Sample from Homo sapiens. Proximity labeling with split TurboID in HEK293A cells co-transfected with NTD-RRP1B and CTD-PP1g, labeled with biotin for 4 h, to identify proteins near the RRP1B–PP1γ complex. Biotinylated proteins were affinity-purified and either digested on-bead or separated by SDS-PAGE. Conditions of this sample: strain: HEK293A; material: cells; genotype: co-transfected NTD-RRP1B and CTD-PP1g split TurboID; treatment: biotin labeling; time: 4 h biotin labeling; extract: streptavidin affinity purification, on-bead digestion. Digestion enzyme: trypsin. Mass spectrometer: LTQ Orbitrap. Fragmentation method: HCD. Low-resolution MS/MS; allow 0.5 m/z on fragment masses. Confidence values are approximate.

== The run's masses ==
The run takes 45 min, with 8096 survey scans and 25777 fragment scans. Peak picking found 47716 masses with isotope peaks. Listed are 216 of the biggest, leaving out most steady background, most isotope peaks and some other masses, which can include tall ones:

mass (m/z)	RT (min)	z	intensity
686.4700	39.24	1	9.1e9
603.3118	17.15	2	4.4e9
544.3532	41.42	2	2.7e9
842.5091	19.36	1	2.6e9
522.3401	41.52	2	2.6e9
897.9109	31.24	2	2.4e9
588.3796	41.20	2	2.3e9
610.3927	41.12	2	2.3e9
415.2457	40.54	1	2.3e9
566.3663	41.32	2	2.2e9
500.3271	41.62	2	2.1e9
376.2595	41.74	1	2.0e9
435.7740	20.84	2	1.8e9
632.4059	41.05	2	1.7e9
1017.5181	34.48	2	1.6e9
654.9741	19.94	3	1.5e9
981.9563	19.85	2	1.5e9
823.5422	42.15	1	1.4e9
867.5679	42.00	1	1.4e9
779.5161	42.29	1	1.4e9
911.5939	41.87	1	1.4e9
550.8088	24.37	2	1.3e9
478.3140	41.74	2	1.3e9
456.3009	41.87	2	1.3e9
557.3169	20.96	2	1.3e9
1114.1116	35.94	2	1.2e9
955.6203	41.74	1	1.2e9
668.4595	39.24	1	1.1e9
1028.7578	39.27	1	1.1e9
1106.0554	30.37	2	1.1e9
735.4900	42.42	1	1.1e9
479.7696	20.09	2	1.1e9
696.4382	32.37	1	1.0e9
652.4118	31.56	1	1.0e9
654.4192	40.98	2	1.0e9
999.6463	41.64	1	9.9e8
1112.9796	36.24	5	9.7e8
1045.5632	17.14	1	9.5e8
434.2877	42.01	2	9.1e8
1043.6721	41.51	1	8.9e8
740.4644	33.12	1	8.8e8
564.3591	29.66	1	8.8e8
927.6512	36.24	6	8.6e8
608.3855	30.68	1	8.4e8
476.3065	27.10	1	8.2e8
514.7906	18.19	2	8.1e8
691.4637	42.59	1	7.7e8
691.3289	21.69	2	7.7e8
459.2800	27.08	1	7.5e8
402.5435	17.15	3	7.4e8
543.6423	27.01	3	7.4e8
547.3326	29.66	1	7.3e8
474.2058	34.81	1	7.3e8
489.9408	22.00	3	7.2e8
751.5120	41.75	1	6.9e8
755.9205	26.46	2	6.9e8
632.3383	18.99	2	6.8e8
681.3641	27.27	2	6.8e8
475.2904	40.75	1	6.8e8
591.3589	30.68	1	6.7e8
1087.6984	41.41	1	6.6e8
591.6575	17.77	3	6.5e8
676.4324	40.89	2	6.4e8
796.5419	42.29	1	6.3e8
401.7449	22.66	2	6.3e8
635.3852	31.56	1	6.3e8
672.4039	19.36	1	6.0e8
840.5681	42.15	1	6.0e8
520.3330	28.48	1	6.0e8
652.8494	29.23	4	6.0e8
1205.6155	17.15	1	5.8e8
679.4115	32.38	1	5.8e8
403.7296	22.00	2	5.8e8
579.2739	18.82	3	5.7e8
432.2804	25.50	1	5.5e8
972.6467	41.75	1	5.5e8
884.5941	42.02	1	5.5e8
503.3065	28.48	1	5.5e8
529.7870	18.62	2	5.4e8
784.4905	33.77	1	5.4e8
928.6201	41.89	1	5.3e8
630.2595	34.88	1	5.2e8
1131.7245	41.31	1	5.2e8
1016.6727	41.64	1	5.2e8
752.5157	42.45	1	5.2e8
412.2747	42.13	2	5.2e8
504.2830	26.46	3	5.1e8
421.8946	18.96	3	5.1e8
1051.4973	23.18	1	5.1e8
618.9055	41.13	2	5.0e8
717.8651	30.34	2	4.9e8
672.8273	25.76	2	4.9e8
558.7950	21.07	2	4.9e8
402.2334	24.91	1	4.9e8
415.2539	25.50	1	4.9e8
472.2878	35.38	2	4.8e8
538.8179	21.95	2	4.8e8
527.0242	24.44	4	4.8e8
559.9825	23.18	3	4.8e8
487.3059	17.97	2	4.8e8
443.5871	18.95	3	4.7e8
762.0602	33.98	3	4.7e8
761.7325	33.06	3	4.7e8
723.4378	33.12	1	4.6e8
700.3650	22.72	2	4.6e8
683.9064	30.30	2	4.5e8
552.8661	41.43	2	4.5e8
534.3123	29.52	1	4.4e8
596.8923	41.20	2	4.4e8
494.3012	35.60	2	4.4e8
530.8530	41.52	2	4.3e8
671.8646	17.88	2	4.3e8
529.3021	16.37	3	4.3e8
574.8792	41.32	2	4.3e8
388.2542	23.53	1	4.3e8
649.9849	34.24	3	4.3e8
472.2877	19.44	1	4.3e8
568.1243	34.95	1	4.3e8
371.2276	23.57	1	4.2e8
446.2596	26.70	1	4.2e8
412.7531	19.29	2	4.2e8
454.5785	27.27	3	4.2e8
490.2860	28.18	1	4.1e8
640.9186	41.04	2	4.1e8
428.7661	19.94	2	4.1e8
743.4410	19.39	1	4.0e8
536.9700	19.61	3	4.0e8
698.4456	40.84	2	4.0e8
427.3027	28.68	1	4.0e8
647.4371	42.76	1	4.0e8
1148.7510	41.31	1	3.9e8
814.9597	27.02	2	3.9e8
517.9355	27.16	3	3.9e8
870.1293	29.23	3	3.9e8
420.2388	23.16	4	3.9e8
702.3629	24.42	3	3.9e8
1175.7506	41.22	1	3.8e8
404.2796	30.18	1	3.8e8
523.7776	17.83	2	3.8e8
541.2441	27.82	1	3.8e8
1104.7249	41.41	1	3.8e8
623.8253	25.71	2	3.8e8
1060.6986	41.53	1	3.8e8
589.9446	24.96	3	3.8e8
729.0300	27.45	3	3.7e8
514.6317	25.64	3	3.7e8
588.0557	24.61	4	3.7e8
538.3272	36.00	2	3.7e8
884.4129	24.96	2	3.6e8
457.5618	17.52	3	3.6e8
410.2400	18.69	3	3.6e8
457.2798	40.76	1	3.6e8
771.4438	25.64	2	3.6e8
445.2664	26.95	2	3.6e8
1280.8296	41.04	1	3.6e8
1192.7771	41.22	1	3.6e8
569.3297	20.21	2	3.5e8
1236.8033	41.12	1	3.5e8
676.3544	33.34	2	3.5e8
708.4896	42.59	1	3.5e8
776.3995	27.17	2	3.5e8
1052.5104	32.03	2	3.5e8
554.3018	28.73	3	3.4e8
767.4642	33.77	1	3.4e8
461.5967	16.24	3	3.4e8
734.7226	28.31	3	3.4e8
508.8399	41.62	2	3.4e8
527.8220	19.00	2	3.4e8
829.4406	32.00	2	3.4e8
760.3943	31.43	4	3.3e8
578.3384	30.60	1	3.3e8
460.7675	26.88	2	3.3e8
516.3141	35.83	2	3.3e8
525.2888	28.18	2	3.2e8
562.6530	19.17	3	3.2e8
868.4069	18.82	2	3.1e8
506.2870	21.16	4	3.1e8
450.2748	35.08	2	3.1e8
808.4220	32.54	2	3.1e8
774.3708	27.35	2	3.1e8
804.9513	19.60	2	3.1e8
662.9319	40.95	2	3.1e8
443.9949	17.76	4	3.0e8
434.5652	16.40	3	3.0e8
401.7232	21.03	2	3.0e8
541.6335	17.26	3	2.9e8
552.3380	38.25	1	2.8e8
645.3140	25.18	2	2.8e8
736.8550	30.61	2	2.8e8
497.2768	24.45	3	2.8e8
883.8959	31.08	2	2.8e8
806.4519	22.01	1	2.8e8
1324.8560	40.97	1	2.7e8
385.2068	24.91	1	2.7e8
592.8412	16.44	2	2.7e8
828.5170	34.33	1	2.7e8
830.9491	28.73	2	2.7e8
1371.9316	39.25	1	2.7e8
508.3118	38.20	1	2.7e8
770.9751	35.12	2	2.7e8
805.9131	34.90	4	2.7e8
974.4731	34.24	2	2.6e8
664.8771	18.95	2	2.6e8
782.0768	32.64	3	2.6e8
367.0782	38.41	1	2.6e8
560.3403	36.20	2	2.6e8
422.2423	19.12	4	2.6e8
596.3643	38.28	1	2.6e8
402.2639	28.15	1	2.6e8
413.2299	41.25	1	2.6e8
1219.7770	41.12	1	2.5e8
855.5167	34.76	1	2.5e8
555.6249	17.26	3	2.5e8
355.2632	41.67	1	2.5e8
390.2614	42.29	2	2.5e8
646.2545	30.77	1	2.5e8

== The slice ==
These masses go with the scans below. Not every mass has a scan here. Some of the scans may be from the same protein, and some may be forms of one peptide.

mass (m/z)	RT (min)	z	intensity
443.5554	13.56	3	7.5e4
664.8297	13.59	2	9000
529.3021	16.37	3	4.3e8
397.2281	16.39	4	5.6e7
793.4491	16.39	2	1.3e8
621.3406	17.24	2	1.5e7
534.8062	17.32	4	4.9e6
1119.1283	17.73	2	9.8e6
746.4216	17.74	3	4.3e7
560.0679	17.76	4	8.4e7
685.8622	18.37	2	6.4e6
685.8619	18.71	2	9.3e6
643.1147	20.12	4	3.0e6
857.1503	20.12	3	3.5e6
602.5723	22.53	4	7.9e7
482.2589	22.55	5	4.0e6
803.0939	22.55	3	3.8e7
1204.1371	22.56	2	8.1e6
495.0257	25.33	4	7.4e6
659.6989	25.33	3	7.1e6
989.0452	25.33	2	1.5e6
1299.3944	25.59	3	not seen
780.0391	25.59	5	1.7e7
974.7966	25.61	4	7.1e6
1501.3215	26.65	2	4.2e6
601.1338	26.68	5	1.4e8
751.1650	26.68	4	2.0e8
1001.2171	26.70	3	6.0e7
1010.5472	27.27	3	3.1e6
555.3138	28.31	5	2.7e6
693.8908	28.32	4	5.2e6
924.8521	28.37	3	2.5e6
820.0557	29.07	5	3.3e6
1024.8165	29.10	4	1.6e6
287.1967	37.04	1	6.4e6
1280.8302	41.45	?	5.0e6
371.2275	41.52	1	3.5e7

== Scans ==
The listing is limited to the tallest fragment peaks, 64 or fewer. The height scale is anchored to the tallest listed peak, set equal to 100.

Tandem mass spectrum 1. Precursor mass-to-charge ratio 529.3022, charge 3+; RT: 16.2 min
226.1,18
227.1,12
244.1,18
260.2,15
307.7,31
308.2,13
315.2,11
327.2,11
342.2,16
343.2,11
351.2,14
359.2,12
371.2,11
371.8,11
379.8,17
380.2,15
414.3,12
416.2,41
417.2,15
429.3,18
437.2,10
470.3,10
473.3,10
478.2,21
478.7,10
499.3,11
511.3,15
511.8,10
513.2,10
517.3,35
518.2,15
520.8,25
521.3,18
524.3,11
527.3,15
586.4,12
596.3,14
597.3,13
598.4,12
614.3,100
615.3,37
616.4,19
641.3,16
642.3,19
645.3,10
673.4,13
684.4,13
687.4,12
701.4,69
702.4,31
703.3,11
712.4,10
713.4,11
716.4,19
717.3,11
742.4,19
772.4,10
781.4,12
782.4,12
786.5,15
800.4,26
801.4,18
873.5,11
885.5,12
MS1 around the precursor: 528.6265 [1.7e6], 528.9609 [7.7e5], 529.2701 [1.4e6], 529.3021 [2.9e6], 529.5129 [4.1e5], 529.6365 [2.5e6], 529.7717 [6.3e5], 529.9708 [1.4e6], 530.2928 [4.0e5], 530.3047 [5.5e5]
Best match: KTDKSILVSPTGPSR
Estimated confidence: 99%
Other contenders: none in contention
From: Ribosomal RNA processing protein 1 homolog B (RRP1B, Q14684)
Fragment assignments:
244.1 → y(2)-H2O+
307.7 → y(6)++
327.2 → b(3)-H2O+
342.2 → y(3)-NH3+ or y(7)-H2O++
351.2 → y(7)++
359.2 → y(3)+
416.2 → y(4)+
417.2 → y(4)+ 13C
473.3 → b(4)+
499.3 → y(5)-H2O+
517.3 → y(5)+
518.2 → y(5)+ 13C
596.3 → y(6)-H2O+
614.3 → y(6)+
615.3 → y(6)+ 13C
673.4 → b(6)+
701.4 → y(7)+
702.4 → y(7)+ 13C
786.5 → b(7)+
800.4 → y(8)+
885.5 → b(8)+

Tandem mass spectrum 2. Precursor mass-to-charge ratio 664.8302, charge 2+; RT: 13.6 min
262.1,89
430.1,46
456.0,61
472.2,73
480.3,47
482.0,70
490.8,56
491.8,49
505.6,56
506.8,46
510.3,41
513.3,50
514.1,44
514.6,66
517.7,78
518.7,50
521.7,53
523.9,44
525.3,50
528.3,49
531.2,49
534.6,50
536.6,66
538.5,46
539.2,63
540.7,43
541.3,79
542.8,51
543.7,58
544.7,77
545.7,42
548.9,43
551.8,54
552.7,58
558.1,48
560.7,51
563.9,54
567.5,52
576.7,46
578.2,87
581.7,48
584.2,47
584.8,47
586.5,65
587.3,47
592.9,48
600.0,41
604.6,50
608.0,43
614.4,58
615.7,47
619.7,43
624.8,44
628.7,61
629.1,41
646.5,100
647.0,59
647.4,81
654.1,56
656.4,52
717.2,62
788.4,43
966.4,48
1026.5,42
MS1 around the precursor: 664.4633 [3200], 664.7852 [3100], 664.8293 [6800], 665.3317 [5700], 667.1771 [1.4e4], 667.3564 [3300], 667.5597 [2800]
Best match: NM(+15.99)TAEFKKTDK
Estimated confidence: 90%
Other contenders: none in contention
From: Ribosomal RNA processing protein 1 homolog B (RRP1B, Q14684)
Fragment assignments:
262.1 → y(2)+ or b(2)+
608.0 → y(10)++
966.4 → y(8)+ or b(8)+

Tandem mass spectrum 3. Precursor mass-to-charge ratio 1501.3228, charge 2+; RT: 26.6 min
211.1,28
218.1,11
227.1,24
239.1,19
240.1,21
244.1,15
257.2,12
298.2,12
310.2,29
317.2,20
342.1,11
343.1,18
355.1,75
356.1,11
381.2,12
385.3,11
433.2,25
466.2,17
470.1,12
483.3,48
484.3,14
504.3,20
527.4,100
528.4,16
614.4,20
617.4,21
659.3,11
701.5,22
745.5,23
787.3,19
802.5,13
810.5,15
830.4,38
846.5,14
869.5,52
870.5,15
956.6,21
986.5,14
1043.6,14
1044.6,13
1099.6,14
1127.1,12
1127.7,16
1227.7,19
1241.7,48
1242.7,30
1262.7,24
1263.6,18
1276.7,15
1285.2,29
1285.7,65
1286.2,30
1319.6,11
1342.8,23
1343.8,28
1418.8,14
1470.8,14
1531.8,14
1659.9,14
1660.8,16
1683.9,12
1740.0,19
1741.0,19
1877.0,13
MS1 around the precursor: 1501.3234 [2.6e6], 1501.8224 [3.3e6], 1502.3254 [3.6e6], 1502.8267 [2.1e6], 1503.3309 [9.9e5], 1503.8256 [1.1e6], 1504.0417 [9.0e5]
Best match: VAFDPEQKPLHGVLKTPTSSPASSPLVAK
Estimated confidence: 99%
Other contenders: none in contention
From: Ribosomal RNA processing protein 1 homolog B (RRP1B, Q14684)
Fragment assignments:
218.1 → y(2)+
317.2 → y(3)+
433.2 → b(4)+
527.4 → y(5)+
528.4 → y(5)+ 13C
614.4 → y(6)+
659.3 → b(6)+
701.5 → y(7)+
787.3 → b(7)+
830.4 → b(15)++
869.5 → y(9)+
956.6 → y(10)+
1043.6 → y(11)+
1127.7 → y(12)-NH3+
1241.7 → y(13)+
1242.7 → y(13)+ 13C
1262.7 → b(11)+
1263.6 → b(11)+ 13C
1285.7 → y(25)++
1319.6 → b(12)+
1342.8 → y(14)+
1418.8 → b(13)+
1470.8 → y(15)+
1531.8 → b(14)+
1659.9 → b(15)+
1660.8 → b(15)+ 13C
1740.0 → y(18)+
1741.0 → y(18)+ 13C
1877.0 → y(19)+

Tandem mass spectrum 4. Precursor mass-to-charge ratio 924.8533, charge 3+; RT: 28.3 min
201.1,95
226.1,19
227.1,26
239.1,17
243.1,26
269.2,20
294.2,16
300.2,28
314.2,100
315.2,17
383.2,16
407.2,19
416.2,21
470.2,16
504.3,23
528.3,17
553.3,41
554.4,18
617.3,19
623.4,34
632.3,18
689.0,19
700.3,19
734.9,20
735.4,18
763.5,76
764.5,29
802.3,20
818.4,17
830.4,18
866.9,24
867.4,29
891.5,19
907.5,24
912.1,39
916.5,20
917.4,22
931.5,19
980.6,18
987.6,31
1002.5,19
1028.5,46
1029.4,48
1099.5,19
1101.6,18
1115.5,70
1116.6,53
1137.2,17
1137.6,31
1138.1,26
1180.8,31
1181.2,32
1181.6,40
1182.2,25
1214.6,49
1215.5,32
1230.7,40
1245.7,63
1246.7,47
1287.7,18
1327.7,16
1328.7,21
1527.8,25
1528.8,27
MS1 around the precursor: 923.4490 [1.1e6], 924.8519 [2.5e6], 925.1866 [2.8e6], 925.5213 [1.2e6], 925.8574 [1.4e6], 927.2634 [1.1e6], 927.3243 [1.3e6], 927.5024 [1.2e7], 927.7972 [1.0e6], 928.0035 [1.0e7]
Best match: SILVSPTGPSRVAFDPEQKPLHGVLK
Estimated confidence: 90%
Other contenders: none in contention
From: Ribosomal RNA processing protein 1 homolog B (RRP1B, Q14684)
Fragment assignments:
201.1 → b(2)+
243.1 → y(2)-NH3+
314.2 → b(3)+
416.2 → y(4)+
470.2 → b(10)++
553.3 → y(5)+
554.4 → y(5)+ 13C
623.4 → y(11)++
763.5 → y(7)+
830.4 → y(15)-H2O++
891.5 → y(8)+
917.4 → y(16)++
1101.6 → b(21)-H2O++
1137.6 → y(21)++
1180.8 → y(22)++
1230.7 → y(23)++
1245.7 → y(11)+
1246.7 → y(11)+ 13C
1527.8 → b(15)+
1528.8 → b(15)+ 13C

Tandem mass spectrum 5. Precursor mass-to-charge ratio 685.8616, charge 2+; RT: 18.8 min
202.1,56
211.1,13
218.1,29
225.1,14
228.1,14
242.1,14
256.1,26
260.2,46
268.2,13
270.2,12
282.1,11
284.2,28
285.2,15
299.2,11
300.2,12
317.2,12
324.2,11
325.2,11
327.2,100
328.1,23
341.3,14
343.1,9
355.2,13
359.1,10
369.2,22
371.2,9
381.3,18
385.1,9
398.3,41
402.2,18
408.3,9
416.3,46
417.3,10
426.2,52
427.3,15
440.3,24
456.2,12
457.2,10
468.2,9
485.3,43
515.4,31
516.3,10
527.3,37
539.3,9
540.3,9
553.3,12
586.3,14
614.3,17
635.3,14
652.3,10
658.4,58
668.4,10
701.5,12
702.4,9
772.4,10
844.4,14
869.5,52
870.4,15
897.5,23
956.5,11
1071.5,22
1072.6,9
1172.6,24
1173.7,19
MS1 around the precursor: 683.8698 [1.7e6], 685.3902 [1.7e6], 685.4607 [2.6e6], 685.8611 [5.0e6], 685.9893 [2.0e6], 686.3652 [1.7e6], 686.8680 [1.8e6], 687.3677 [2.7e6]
Compared with scan 3, this peptide measures about 1630.92 Da lighter. The peaks in common include scan 3's y(2)+, y(3)+, y(5)+, y(6)+, y(7)+, y(9)+ and y(10)+.
Best match: TPTS(+27.99)SPASSPLVAK
Estimated confidence: 60%
Other contenders: TPTSS(+27.99)PASSPLVAK - 25%; something unlisted - 15%
From: Ribosomal RNA processing protein 1 homolog B (RRP1B, Q14684)
Fragment assignments for the first candidate:
218.1 → y(2)+
282.1 → b(3)-H2O+
299.2 → y(3)-H2O+
300.2 → b(3)+ or y(3)-NH3+
317.2 → y(3)+
426.2 → y(9)-H2O++
527.3 → y(5)+
614.3 → y(6)+
635.3 → y(13)++
652.3 → b(7)-H2O+
701.5 → y(7)+
772.4 → y(8)+
844.4 → b(9)+
869.5 → y(9)+
870.4 → y(9)+ 13C
956.5 → y(10)+
1071.5 → y(11)+
1072.6 → y(11)+ 13C
1172.6 → y(12)+
1173.7 → y(12)+ 13C

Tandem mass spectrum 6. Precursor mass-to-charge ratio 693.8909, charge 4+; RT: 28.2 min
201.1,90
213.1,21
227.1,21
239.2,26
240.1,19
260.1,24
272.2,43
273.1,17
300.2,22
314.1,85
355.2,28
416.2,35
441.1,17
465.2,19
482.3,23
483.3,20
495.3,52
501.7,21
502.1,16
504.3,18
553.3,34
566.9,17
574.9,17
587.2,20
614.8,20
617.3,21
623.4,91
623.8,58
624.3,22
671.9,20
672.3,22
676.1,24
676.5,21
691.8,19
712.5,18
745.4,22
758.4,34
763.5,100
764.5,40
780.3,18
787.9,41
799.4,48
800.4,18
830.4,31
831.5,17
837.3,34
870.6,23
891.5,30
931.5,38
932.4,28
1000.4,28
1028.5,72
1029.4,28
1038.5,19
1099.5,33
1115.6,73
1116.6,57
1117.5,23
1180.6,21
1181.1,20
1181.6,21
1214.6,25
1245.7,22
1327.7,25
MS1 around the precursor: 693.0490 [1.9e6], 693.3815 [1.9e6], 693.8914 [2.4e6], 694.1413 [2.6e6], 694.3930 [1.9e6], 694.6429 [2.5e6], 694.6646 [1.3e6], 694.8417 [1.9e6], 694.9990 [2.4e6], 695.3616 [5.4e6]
The same neutral mass as scan 4, in a different charge state and at about the same time. Recurring here: scan 4's b(3)+, y(4)+, y(5)+, y(7)+, y(8)+, y(11)+, y(11)++ and y(22)++.
Best match: SILVSPTGPSRVAFDPEQKPLHGVLK
Estimated confidence: 90%
Other contenders: none in contention
From: Ribosomal RNA processing protein 1 homolog B (RRP1B, Q14684)
Fragment assignments:
201.1 → b(2)+
260.1 → y(2)+
314.1 → b(3)+
416.2 → y(4)+
482.3 → b(5)-H2O+
553.3 → y(5)+
574.9 → y(10)++
623.4 → y(11)++
745.4 → y(7)-H2O+ or y(13)-H2O++
758.4 → y(21)+++
763.5 → y(7)+
891.5 → y(8)+
1038.5 → y(19)++
1180.6 → y(22)++
1245.7 → y(11)+

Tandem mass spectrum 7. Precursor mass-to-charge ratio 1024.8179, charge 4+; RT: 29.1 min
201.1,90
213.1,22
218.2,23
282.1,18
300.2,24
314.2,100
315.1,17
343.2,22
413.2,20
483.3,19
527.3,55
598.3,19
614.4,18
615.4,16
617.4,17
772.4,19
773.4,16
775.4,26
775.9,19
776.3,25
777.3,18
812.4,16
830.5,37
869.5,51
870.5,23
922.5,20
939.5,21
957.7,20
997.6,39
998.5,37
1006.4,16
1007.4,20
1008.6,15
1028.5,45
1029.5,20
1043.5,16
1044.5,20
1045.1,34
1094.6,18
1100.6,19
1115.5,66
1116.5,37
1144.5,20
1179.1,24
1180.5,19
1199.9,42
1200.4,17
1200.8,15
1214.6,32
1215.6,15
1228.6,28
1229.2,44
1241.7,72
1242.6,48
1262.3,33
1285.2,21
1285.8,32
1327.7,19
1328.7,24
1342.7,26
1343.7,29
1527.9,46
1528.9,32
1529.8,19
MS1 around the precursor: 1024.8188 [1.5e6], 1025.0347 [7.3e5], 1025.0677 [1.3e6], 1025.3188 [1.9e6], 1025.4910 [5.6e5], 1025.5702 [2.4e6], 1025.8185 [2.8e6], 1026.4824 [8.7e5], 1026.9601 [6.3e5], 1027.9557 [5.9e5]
Against scan 3, this peptide measures about 1094.61 Da heavier. Recurring here: scan 3's y(2)+, y(5)+, y(6)+, y(9)+, y(11)+, y(13)+ and y(14)+. Shifted by that mass: scan 3's b(4)+ to 1527.9 (b(15)+ here).
Best match: SILVSPTGPSRVAFDPEQKPLHGVLKTPTSSPASSPLVAK
Estimated confidence: 90%
Other contenders: none in contention
From: Ribosomal RNA processing protein 1 homolog B (RRP1B, Q14684)
Fragment assignments:
201.1 → b(2)+
218.2 → y(2)+
300.2 → y(3)-NH3+
314.2 → b(3)+
527.3 → y(5)+
598.3 → b(12)++
614.4 → y(6)+
772.4 → y(8)+
869.5 → y(9)+
870.5 → y(9)+ 13C
939.5 → b(10)+
1043.5 → y(11)+
1045.1 → b(20)-H2O++
1144.5 → y(12)+
1179.1 → b(22)++
1199.9 → y(35)+++
1241.7 → y(13)+
1242.6 → y(13)+ 13C
1285.2 → y(25)++
1342.7 → y(14)+
1527.9 → b(15)+
1528.9 → b(15)+ 13C

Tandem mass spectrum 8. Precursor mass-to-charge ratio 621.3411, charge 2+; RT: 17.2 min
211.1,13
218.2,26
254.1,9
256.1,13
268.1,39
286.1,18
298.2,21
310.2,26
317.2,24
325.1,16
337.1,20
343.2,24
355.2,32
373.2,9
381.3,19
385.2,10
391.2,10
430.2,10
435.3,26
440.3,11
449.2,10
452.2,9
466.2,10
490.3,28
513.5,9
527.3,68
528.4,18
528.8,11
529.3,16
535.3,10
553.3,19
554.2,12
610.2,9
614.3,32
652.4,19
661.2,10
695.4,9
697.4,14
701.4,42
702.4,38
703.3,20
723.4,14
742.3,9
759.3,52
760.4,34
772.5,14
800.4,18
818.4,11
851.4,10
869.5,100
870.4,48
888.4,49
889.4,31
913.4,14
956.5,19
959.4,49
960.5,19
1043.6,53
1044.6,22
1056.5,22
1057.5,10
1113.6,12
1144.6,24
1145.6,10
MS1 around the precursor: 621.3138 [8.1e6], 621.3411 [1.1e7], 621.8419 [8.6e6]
Relative to scan 3, this peptide measures about 1759.96 Da lighter. The peaks in common include that scan's y(2)+, y(3)+, y(5)+, y(6)+, y(7)+, y(9)+, y(10)+ and y(11)+.
Best match: PTSSPASSPLVAK
Estimated confidence: 99%
Other contenders: none in contention
From: Ribosomal RNA processing protein 1 homolog B (RRP1B, Q14684)
Fragment assignments:
218.2 → y(2)+
268.1 → b(3)-H2O+
286.1 → b(3)+
317.2 → y(3)+
355.2 → b(4)-H2O+
373.2 → b(4)+
430.2 → y(4)+
435.3 → y(9)++
452.2 → b(5)-H2O+
527.3 → y(5)+
528.4 → y(5)+ 13C
610.2 → b(7)-H2O+
614.3 → y(6)+
697.4 → b(8)-H2O+
701.4 → y(7)+
772.5 → y(8)+
851.4 → y(9)-H2O+
869.5 → y(9)+
870.4 → y(9)+ 13C
956.5 → y(10)+
1043.6 → y(11)+
1044.6 → y(11)+ 13C
1144.6 → y(12)+
1145.6 → y(12)+ 13C

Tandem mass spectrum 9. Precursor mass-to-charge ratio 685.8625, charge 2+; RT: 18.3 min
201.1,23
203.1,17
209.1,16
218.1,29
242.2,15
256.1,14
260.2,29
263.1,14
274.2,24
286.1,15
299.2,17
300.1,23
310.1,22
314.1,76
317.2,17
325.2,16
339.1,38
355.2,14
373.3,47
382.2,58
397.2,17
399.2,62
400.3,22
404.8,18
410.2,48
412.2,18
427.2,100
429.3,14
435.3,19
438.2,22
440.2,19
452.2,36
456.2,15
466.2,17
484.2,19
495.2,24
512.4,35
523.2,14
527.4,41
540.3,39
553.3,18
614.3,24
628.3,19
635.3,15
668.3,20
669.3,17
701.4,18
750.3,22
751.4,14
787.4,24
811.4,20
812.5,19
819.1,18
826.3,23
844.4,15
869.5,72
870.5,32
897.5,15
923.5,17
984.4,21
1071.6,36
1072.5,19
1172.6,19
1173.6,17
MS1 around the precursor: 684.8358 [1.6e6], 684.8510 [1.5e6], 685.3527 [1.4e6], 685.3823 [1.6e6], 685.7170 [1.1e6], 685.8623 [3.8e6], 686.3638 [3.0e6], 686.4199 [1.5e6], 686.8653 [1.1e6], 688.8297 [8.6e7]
Against scan 8, the neutral mass is about 129.04 Da heavier. Recurring here: scan 8's y(2)+, y(3)+, y(5)+, y(6)+, y(7)+, y(9)+ and y(9)++. Moved by the same mass: that scan's y(11)+ to 1172.6 (y(12)+ here).
Best match: TPTSS(+27.99)PASSPLVAK
Estimated confidence: 60%
Other contenders: TPTS(+27.99)SPASSPLVAK - 25%; something unlisted - 15%
From: Ribosomal RNA processing protein 1 homolog B (RRP1B, Q14684)
Fragment assignments for the first candidate:
201.1 → y(2)-NH3+
218.1 → y(2)+
299.2 → y(3)-H2O+
300.1 → b(3)+
317.2 → y(3)+
412.2 → y(4)-H2O+
435.3 → y(9)++
527.4 → y(5)+
614.3 → y(6)+
635.3 → y(13)++
701.4 → y(7)+
826.3 → b(9)-H2O+
844.4 → b(9)+
869.5 → y(9)+
870.5 → y(9)+ 13C
923.5 → b(10)-H2O+
984.4 → y(10)+
1071.6 → y(11)+
1072.5 → y(11)+ 13C
1172.6 → y(12)+
1173.6 → y(12)+ 13C

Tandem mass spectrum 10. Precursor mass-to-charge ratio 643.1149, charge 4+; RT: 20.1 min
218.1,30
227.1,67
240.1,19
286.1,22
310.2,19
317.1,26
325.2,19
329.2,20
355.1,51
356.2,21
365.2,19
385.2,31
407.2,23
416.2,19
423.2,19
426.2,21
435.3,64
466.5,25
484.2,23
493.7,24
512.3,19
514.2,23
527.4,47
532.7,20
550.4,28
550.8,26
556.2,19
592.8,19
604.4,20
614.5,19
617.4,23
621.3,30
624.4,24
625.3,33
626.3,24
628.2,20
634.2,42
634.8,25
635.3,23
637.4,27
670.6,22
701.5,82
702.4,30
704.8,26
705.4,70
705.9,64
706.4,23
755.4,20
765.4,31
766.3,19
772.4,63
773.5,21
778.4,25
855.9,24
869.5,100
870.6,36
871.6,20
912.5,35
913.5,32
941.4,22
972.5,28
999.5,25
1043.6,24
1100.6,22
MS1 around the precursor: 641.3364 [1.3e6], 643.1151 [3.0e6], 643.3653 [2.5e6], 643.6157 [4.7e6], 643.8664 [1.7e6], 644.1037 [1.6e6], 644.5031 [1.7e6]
Compared with scan 3, the neutral mass is about 432.20 Da lighter. Shared peaks include that scan's y(2)+, y(3)+, y(5)+, y(7)+, y(9)+ and y(11)+. Shifted by that mass: scan 3's b(6)+ to 227.1 (b(2)+ here), b(7)+ to 355.1 (b(3)+ here).
Best match: PEQKPLHGVLKTPTSSPASSPLVAK
Estimated confidence: 99%
Other contenders: none in contention
From: Ribosomal RNA processing protein 1 homolog B (RRP1B, Q14684)
Fragment assignments:
218.1 → y(2)+
227.1 → b(2)+
317.1 → y(3)+
355.1 → b(3)+
493.7 → b(9)++
527.4 → y(5)+
550.4 → b(10)++
614.5 → y(6)+ or b(11)++
621.3 → y(13)++
701.5 → y(7)+
702.4 → y(7)+ 13C
772.4 → y(8)+
773.5 → y(8)+ 13C
869.5 → y(9)+
1043.6 → y(11)+

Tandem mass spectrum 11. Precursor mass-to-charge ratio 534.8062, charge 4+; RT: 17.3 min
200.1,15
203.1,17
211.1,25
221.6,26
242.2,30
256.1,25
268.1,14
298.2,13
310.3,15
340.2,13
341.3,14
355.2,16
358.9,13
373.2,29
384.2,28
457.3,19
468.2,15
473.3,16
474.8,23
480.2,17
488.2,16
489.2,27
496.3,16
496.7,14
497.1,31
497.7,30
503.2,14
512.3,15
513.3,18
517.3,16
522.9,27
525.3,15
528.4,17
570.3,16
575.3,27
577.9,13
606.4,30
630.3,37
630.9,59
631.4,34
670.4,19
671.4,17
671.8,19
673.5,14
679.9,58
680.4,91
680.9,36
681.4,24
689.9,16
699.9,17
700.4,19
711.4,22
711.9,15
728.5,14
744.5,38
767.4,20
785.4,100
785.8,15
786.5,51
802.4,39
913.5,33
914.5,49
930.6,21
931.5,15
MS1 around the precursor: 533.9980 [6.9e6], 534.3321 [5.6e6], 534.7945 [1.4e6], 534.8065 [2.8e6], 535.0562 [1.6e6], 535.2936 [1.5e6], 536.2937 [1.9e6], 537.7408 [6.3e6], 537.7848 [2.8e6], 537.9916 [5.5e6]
Best match: PTSSPASSPLVAKKPLTTTPR
Estimated confidence: 60%
Other contenders: something unlisted - 40%
From: Ribosomal RNA processing protein 1 homolog B (RRP1B, Q14684), if the peptide is right
Fragment assignments:
268.1 → b(3)-H2O+
355.2 → y(3)-H2O+ or b(4)-H2O+
373.2 → y(3)+ or b(4)+
457.3 → y(8)++ or y(4)-NH3+
575.3 → y(5)+
606.4 → y(11)++
670.4 → y(6)-H2O+
680.4 → y(20)+++
711.4 → y(13)++
767.4 → y(7)-H2O+
785.4 → y(7)+
913.5 → y(8)+

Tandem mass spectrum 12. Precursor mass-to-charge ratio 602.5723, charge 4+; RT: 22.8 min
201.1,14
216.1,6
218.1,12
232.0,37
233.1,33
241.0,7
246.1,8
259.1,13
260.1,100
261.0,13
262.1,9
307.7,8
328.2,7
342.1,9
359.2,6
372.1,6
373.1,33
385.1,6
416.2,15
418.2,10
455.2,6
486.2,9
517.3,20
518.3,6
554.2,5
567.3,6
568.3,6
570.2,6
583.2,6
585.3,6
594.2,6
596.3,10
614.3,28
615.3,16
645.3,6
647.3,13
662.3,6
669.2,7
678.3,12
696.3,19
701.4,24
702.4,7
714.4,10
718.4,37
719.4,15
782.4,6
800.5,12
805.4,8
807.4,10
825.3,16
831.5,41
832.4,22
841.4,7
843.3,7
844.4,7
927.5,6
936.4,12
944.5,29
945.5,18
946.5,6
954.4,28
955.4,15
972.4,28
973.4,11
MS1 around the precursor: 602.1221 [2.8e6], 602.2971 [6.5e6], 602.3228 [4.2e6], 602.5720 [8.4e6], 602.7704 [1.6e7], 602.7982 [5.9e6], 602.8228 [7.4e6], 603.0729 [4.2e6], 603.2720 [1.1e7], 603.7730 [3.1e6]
Against scan 1, this peptide measures about 821.38 Da heavier. The peaks in common include scan 1's y(3)+, y(4)+, y(5)+, y(6)+, y(6)++, y(7)+ and y(8)+.
Best match: NMTAEFKKTDKSILVSPTGPSR
Estimated confidence: 90%
Other contenders: none in contention
From: Ribosomal RNA processing protein 1 homolog B (RRP1B, Q14684)
Fragment assignments:
218.1 → a(2)+
246.1 → b(2)+
259.1 → y(5)++
307.7 → y(6)++
359.2 → y(3)+
416.2 → y(4)+
418.2 → b(4)+
517.3 → y(5)+
518.3 → y(5)+ 13C
596.3 → y(6)-H2O+
614.3 → y(6)+
701.4 → y(7)+
702.4 → y(7)+ 13C
782.4 → y(8)-H2O+
800.5 → y(8)+
805.4 → b(7)-NH3+

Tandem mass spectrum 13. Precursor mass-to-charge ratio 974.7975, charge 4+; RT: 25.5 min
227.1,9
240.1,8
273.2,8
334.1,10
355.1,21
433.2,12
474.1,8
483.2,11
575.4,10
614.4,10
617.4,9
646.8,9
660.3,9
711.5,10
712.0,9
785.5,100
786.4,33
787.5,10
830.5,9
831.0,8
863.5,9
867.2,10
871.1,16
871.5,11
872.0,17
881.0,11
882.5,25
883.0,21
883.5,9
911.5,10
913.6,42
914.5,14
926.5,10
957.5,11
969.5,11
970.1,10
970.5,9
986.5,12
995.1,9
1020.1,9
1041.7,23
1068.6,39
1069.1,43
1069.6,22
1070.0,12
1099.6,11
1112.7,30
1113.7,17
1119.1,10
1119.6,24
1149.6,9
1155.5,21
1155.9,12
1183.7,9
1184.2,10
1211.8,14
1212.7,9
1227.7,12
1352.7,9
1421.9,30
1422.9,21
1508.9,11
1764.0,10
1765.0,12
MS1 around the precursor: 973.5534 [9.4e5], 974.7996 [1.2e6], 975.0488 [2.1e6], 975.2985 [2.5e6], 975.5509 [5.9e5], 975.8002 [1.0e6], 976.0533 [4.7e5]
Relative to scan 3, the neutral mass is about 894.53 Da heavier. The peaks in common include scan 3's b(4)+ and b(15)++. Shifted by that mass: that scan's y(2)+ to 1112.7 (y(10)+ here), y(3)+ to 1211.8 (y(11)+ here), y(5)+ to 1421.9 (y(13)+ here), y(6)+ to 1508.9 (y(14)+ here), y(9)+ to 1764.0 (y(17)+ here).
Best match: VAFDPEQKPLHGVLKTPTSSPASSPLVAKKPLTTTPR
Estimated confidence: 99%
Other contenders: none in contention
From: Ribosomal RNA processing protein 1 homolog B (RRP1B, Q14684)
Fragment assignments:
355.1 → y(3)-H2O+
433.2 → b(4)+
575.4 → y(5)+
646.8 → y(19)+++
660.3 → b(12)++
711.5 → y(13)++
785.5 → y(7)+
786.4 → y(7)+ 13C
830.5 → b(15)++
881.0 → b(16)++
882.5 → y(17)++
913.6 → y(8)+
914.5 → y(8)+ 13C
926.5 → y(18)++
969.5 → y(19)++
1020.1 → y(20)++
1041.7 → y(9)+
1069.1 → y(21)++
1112.7 → y(10)+
1113.7 → y(10)+ 13C
1119.1 → y(22)++
1155.5 → y(33)+++
1183.7 → y(23)++
1211.8 → y(11)+
1212.7 → y(11)+ 13C
1421.9 → y(13)+
1422.9 → y(13)+ 13C
1508.9 → y(14)+
1764.0 → y(17)+
1765.0 → y(17)+ 13C

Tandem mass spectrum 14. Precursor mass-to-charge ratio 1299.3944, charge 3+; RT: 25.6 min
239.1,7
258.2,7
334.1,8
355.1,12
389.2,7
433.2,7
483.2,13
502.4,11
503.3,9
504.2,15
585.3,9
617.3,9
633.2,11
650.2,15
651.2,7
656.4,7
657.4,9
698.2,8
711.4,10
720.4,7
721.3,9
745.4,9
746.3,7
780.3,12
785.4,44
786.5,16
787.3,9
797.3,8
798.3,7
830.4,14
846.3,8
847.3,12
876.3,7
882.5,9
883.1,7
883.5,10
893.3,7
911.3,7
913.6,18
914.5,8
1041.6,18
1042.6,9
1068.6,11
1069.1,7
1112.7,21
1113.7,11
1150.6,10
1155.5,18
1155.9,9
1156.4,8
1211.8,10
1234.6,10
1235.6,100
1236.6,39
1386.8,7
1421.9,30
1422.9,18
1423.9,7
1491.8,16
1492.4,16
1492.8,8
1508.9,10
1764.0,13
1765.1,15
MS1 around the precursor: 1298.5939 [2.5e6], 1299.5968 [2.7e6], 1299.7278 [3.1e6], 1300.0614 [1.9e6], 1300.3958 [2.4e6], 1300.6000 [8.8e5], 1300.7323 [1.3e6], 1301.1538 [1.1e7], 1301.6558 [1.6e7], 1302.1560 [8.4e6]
The same neutral mass as scan 13, in a different charge state and at about the same time. The peaks in common include scan 13's y(11)+, y(13)+, y(13)++, y(14)+, y(17)+, y(17)++, y(21)++ and y(33)+++.
Best match: VAFDPEQKPLHGVLKTPTSSPASSPLVAKKPLTTTPR
Estimated confidence: 90%
Other contenders: none in contention
From: Ribosomal RNA processing protein 1 homolog B (RRP1B, Q14684)
Fragment assignments:
355.1 → y(3)-H2O+
433.2 → b(4)+
711.4 → y(13)++
785.4 → y(7)+
786.5 → y(7)+ 13C
830.4 → b(15)++
882.5 → y(17)++
913.6 → y(8)+
914.5 → y(8)+ 13C
1041.6 → y(9)+
1042.6 → y(9)+ 13C
1068.6 → y(21)++
1112.7 → y(10)+
1113.7 → y(10)+ 13C
1155.5 → y(33)+++
1211.8 → y(11)+
1235.6 → b(36)-H2O+++ or b(36)-NH3+++
1421.9 → y(13)+
1422.9 → y(13)+ 13C
1491.8 → y(14)-NH3+ or y(29)++
1492.4 → b(29)++
1508.9 → y(14)+
1764.0 → y(17)+
1765.1 → y(17)+ 13C

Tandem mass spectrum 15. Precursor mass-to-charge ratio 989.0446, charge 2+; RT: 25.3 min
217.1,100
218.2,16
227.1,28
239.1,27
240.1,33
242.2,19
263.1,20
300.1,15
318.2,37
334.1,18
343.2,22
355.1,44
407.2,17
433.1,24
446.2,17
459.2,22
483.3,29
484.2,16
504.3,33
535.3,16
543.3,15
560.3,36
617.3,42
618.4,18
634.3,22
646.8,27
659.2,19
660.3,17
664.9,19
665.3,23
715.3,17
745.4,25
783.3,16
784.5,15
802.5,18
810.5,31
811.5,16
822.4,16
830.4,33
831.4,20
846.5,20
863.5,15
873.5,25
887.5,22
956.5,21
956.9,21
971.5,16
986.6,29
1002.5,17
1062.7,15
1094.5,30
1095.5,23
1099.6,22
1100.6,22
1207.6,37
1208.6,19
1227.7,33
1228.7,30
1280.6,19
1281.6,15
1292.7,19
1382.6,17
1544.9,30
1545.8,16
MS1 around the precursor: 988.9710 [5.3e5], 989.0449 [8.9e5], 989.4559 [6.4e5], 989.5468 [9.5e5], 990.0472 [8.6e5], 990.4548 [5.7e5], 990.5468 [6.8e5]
Relative to scan 3, the neutral mass is about 1024.56 Da lighter. The peaks in common include that scan's b(4)+ and b(6)+. Moved by the same mass: that scan's y(13)+ to 217.1 (y(2)+ here), y(15)+ to 446.2 (y(4)+ here).
Best match: VAFDPEQKPLHGVLKTPT
Estimated confidence: 99%
Other contenders: none in contention
From: Ribosomal RNA processing protein 1 homolog B (RRP1B, Q14684)
Fragment assignments:
217.1 → y(2)+
300.1 → b(3)-H2O+ or y(3)-H2O+
318.2 → y(3)+ or b(3)+
433.1 → b(4)+
446.2 → y(4)+
483.3 → y(9)++
659.2 → b(6)+
830.4 → y(15)++ or b(15)++
887.5 → a(8)+
1062.7 → y(10)+
1544.9 → y(14)+
1545.8 → y(14)+ 13C

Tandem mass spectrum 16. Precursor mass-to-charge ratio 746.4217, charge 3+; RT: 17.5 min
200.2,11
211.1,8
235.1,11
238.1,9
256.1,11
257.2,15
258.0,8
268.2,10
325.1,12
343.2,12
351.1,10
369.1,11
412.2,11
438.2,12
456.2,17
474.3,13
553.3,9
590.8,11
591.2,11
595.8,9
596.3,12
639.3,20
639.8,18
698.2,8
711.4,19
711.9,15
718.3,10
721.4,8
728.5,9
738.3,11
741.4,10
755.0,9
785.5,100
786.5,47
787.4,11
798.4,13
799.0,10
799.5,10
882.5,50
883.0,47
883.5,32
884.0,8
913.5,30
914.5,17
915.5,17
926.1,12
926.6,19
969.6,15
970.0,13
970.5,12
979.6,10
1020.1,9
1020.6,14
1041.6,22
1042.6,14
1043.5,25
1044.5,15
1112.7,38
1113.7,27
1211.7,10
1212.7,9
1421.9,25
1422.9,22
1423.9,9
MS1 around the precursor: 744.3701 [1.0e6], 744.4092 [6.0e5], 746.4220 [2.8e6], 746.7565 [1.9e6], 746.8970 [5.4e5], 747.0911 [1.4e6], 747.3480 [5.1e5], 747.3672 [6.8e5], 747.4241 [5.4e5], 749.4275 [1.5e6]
Relative to scan 13, this peptide measures about 1658.92 Da lighter. Recurring here: scan 13's y(7)+, y(8)+, y(9)+, y(10)+, y(11)+, y(13)+, y(18)++ and y(19)++.
Best match: TPTSSPASSPLVAKKPLTTTPR
Estimated confidence: 99%
Other contenders: none in contention
From: Ribosomal RNA processing protein 1 homolog B (RRP1B, Q14684)
Fragment assignments:
369.1 → b(4)-H2O+
456.2 → b(5)-H2O+ or y(4)-H2O+
474.3 → y(4)+ or b(5)+
553.3 → b(6)-H2O+
711.4 → b(8)-H2O+ or y(13)++
755.0 → y(14)++
785.5 → y(7)+
786.5 → y(7)+ 13C
798.4 → b(9)-H2O+ or y(15)++
882.5 → y(17)++ or b(18)++
913.5 → y(8)+
914.5 → y(8)+ 13C
926.1 → y(18)++
969.6 → y(19)++
1020.6 → y(20)++
1041.6 → y(9)+
1042.6 → y(9)+ 13C
1112.7 → y(10)+
1113.7 → y(10)+ 13C
1211.7 → y(11)+
1212.7 → y(11)+ 13C
1421.9 → y(13)+
1422.9 → y(13)+ 13C

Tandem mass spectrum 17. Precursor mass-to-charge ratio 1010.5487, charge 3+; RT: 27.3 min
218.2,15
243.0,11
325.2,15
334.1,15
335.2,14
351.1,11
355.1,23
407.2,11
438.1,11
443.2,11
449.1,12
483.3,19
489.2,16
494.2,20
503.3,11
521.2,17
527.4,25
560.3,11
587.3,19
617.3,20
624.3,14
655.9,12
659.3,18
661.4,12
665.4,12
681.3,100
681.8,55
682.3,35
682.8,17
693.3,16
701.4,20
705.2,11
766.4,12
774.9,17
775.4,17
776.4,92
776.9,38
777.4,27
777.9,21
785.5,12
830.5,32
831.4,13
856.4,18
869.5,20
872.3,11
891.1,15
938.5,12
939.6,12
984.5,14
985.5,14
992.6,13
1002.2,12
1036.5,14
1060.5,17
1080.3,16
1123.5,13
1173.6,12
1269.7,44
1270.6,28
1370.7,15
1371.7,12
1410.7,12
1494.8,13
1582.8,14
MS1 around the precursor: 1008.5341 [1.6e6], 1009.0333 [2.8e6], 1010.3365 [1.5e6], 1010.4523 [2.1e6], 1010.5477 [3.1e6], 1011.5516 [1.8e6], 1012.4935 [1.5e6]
Best match: VAFDPEQKPLHGVLKTPTSS(+27.99)PASSPLVAK
Estimated confidence: 20%
Other contenders: VAFDPEQKPLHGVLKTPTS(+27.99)SPASSPLVAK - 15%; VAFDPEQKPLHGVLKTPT(+27.99)SSPASSPLVAK - 5%; something unlisted - 60%
From: Ribosomal RNA processing protein 1 homolog B (RRP1B, Q14684), if the peptide is right
Fragment assignments for the first candidate:
218.2 → y(2)+
527.4 → y(5)+
659.3 → b(6)+
701.4 → y(7)+
766.4 → b(14)++
830.5 → b(15)++
856.4 → y(17)++
869.5 → y(9)+
984.5 → y(10)+
1269.7 → y(13)+
1270.6 → y(13)+ 13C
1370.7 → y(14)+
1371.7 → y(14)+ 13C

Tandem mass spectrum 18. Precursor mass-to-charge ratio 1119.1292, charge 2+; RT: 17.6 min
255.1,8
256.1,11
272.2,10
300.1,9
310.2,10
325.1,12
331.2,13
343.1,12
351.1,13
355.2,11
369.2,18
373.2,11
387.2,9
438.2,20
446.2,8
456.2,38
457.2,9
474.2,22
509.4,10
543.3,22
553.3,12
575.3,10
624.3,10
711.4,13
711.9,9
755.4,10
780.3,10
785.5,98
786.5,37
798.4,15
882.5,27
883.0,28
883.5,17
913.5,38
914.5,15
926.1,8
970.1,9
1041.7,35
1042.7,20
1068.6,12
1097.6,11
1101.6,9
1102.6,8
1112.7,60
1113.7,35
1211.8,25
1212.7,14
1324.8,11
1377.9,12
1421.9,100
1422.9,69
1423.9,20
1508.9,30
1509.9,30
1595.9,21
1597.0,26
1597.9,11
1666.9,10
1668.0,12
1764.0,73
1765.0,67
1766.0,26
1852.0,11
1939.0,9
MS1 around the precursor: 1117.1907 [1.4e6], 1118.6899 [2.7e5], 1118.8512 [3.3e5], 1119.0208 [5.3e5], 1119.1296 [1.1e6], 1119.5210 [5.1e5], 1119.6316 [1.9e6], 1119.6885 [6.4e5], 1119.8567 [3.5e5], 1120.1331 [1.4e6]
The same neutral mass as scan 16, in a different charge state and at about the same time. Shared peaks include scan 16's y(7)+, y(8)+, y(9)+, y(10)+, y(11)+, y(13)+, y(14)++ and y(18)++.
Best match: TPTSSPASSPLVAKKPLTTTPR
Estimated confidence: 99%
Other contenders: none in contention
From: Ribosomal RNA processing protein 1 homolog B (RRP1B, Q14684)
Fragment assignments:
255.1 → y(2)-NH3+
272.2 → y(2)+ or a(3)+
300.1 → b(3)+
355.2 → y(3)-H2O+
369.2 → b(4)-H2O+
373.2 → y(3)+
387.2 → b(4)+
446.2 → a(5)+
456.2 → b(5)-H2O+
474.2 → b(5)+ or y(4)+
543.3 → a(6)+
553.3 → b(6)-H2O+
575.3 → y(5)+
624.3 → b(7)-H2O+
711.4 → b(8)-H2O+ or y(13)++
755.4 → y(14)++
785.5 → y(7)+
786.5 → y(7)+ 13C
798.4 → b(9)-H2O+
882.5 → y(17)++ or b(18)++
913.5 → y(8)+
914.5 → y(8)+ 13C
926.1 → y(18)++
1041.7 → y(9)+
1042.7 → y(9)+ 13C
1068.6 → y(21)++
1097.6 → a(12)+
1112.7 → y(10)+
1113.7 → y(10)+ 13C
1211.8 → y(11)+
1212.7 → y(11)+ 13C
1324.8 → y(12)+
1421.9 → y(13)+
1422.9 → y(13)+ 13C
1508.9 → y(14)+
1509.9 → y(14)+ 13C
1595.9 → y(15)+
1597.0 → y(15)+ 13C
1666.9 → y(16)+
1668.0 → y(16)+ 13C
1764.0 → y(17)+
1765.0 → y(17)+ 13C

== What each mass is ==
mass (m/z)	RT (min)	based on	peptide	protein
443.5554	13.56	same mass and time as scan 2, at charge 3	NM(+15.99)TAEFKKTDK	RRP1B
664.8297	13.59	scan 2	NM(+15.99)TAEFKKTDK	RRP1B
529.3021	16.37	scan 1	KTDKSILVSPTGPSR	RRP1B
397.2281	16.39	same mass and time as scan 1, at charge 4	KTDKSILVSPTGPSR	RRP1B
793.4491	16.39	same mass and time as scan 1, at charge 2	KTDKSILVSPTGPSR	RRP1B
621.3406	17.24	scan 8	PTSSPASSPLVAK	RRP1B
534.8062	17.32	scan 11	PTSSPASSPLVAKKPLTTTPR (uncertain)	RRP1B, if the peptide is right
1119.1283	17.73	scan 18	TPTSSPASSPLVAKKPLTTTPR	RRP1B
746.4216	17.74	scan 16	TPTSSPASSPLVAKKPLTTTPR	RRP1B
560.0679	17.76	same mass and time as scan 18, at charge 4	TPTSSPASSPLVAKKPLTTTPR	RRP1B
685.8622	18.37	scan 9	TPTSS(+27.99)PASSPLVAK (site uncertain)	RRP1B
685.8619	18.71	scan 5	TPTS(+27.99)SPASSPLVAK (site uncertain)	RRP1B
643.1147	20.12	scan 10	PEQKPLHGVLKTPTSSPASSPLVAK	RRP1B
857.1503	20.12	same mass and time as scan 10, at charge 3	PEQKPLHGVLKTPTSSPASSPLVAK	RRP1B
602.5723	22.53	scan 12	NMTAEFKKTDKSILVSPTGPSR	RRP1B
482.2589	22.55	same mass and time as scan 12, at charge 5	NMTAEFKKTDKSILVSPTGPSR	RRP1B
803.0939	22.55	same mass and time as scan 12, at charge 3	NMTAEFKKTDKSILVSPTGPSR	RRP1B
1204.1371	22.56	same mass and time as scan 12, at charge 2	NMTAEFKKTDKSILVSPTGPSR	RRP1B
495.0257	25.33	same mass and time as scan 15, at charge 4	VAFDPEQKPLHGVLKTPT	RRP1B
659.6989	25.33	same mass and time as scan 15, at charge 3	VAFDPEQKPLHGVLKTPT	RRP1B
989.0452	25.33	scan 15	VAFDPEQKPLHGVLKTPT	RRP1B
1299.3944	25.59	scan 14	VAFDPEQKPLHGVLKTPTSSPASSPLVAKKPLTTTPR	RRP1B
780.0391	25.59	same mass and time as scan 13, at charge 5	VAFDPEQKPLHGVLKTPTSSPASSPLVAKKPLTTTPR	RRP1B
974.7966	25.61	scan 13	VAFDPEQKPLHGVLKTPTSSPASSPLVAKKPLTTTPR	RRP1B
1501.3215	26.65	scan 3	VAFDPEQKPLHGVLKTPTSSPASSPLVAK	RRP1B
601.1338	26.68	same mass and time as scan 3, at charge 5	VAFDPEQKPLHGVLKTPTSSPASSPLVAK	RRP1B
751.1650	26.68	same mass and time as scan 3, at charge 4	VAFDPEQKPLHGVLKTPTSSPASSPLVAK	RRP1B
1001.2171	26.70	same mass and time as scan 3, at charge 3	VAFDPEQKPLHGVLKTPTSSPASSPLVAK	RRP1B
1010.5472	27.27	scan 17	VAFDPEQKPLHGVLKTPTSS(+27.99)PASSPLVAK (only a guess)	RRP1B, if the peptide is right
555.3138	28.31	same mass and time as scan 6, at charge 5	SILVSPTGPSRVAFDPEQKPLHGVLK	RRP1B
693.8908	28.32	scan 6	SILVSPTGPSRVAFDPEQKPLHGVLK	RRP1B
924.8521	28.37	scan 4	SILVSPTGPSRVAFDPEQKPLHGVLK	RRP1B
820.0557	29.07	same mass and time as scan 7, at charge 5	SILVSPTGPSRVAFDPEQKPLHGVLKTPTSSPASSPLVAK	RRP1B
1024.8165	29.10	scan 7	SILVSPTGPSRVAFDPEQKPLHGVLKTPTSSPASSPLVAK	RRP1B
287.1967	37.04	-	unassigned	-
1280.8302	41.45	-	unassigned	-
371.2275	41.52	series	probably an ethoxylated polymer, one of a series with steps of C2H4O	-

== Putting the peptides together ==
- Scans 1, 2, 3, 4, 5, 6, 7, 8, 9, 10, 12, 13, 14, 15, 16 and 18: 12 peptides of Ribosomal RNA processing protein 1 homolog B (RRP1B, Q14684). These scans cover residues 691-749 of its 758 residues. Scans 11 and 17 may belong here too.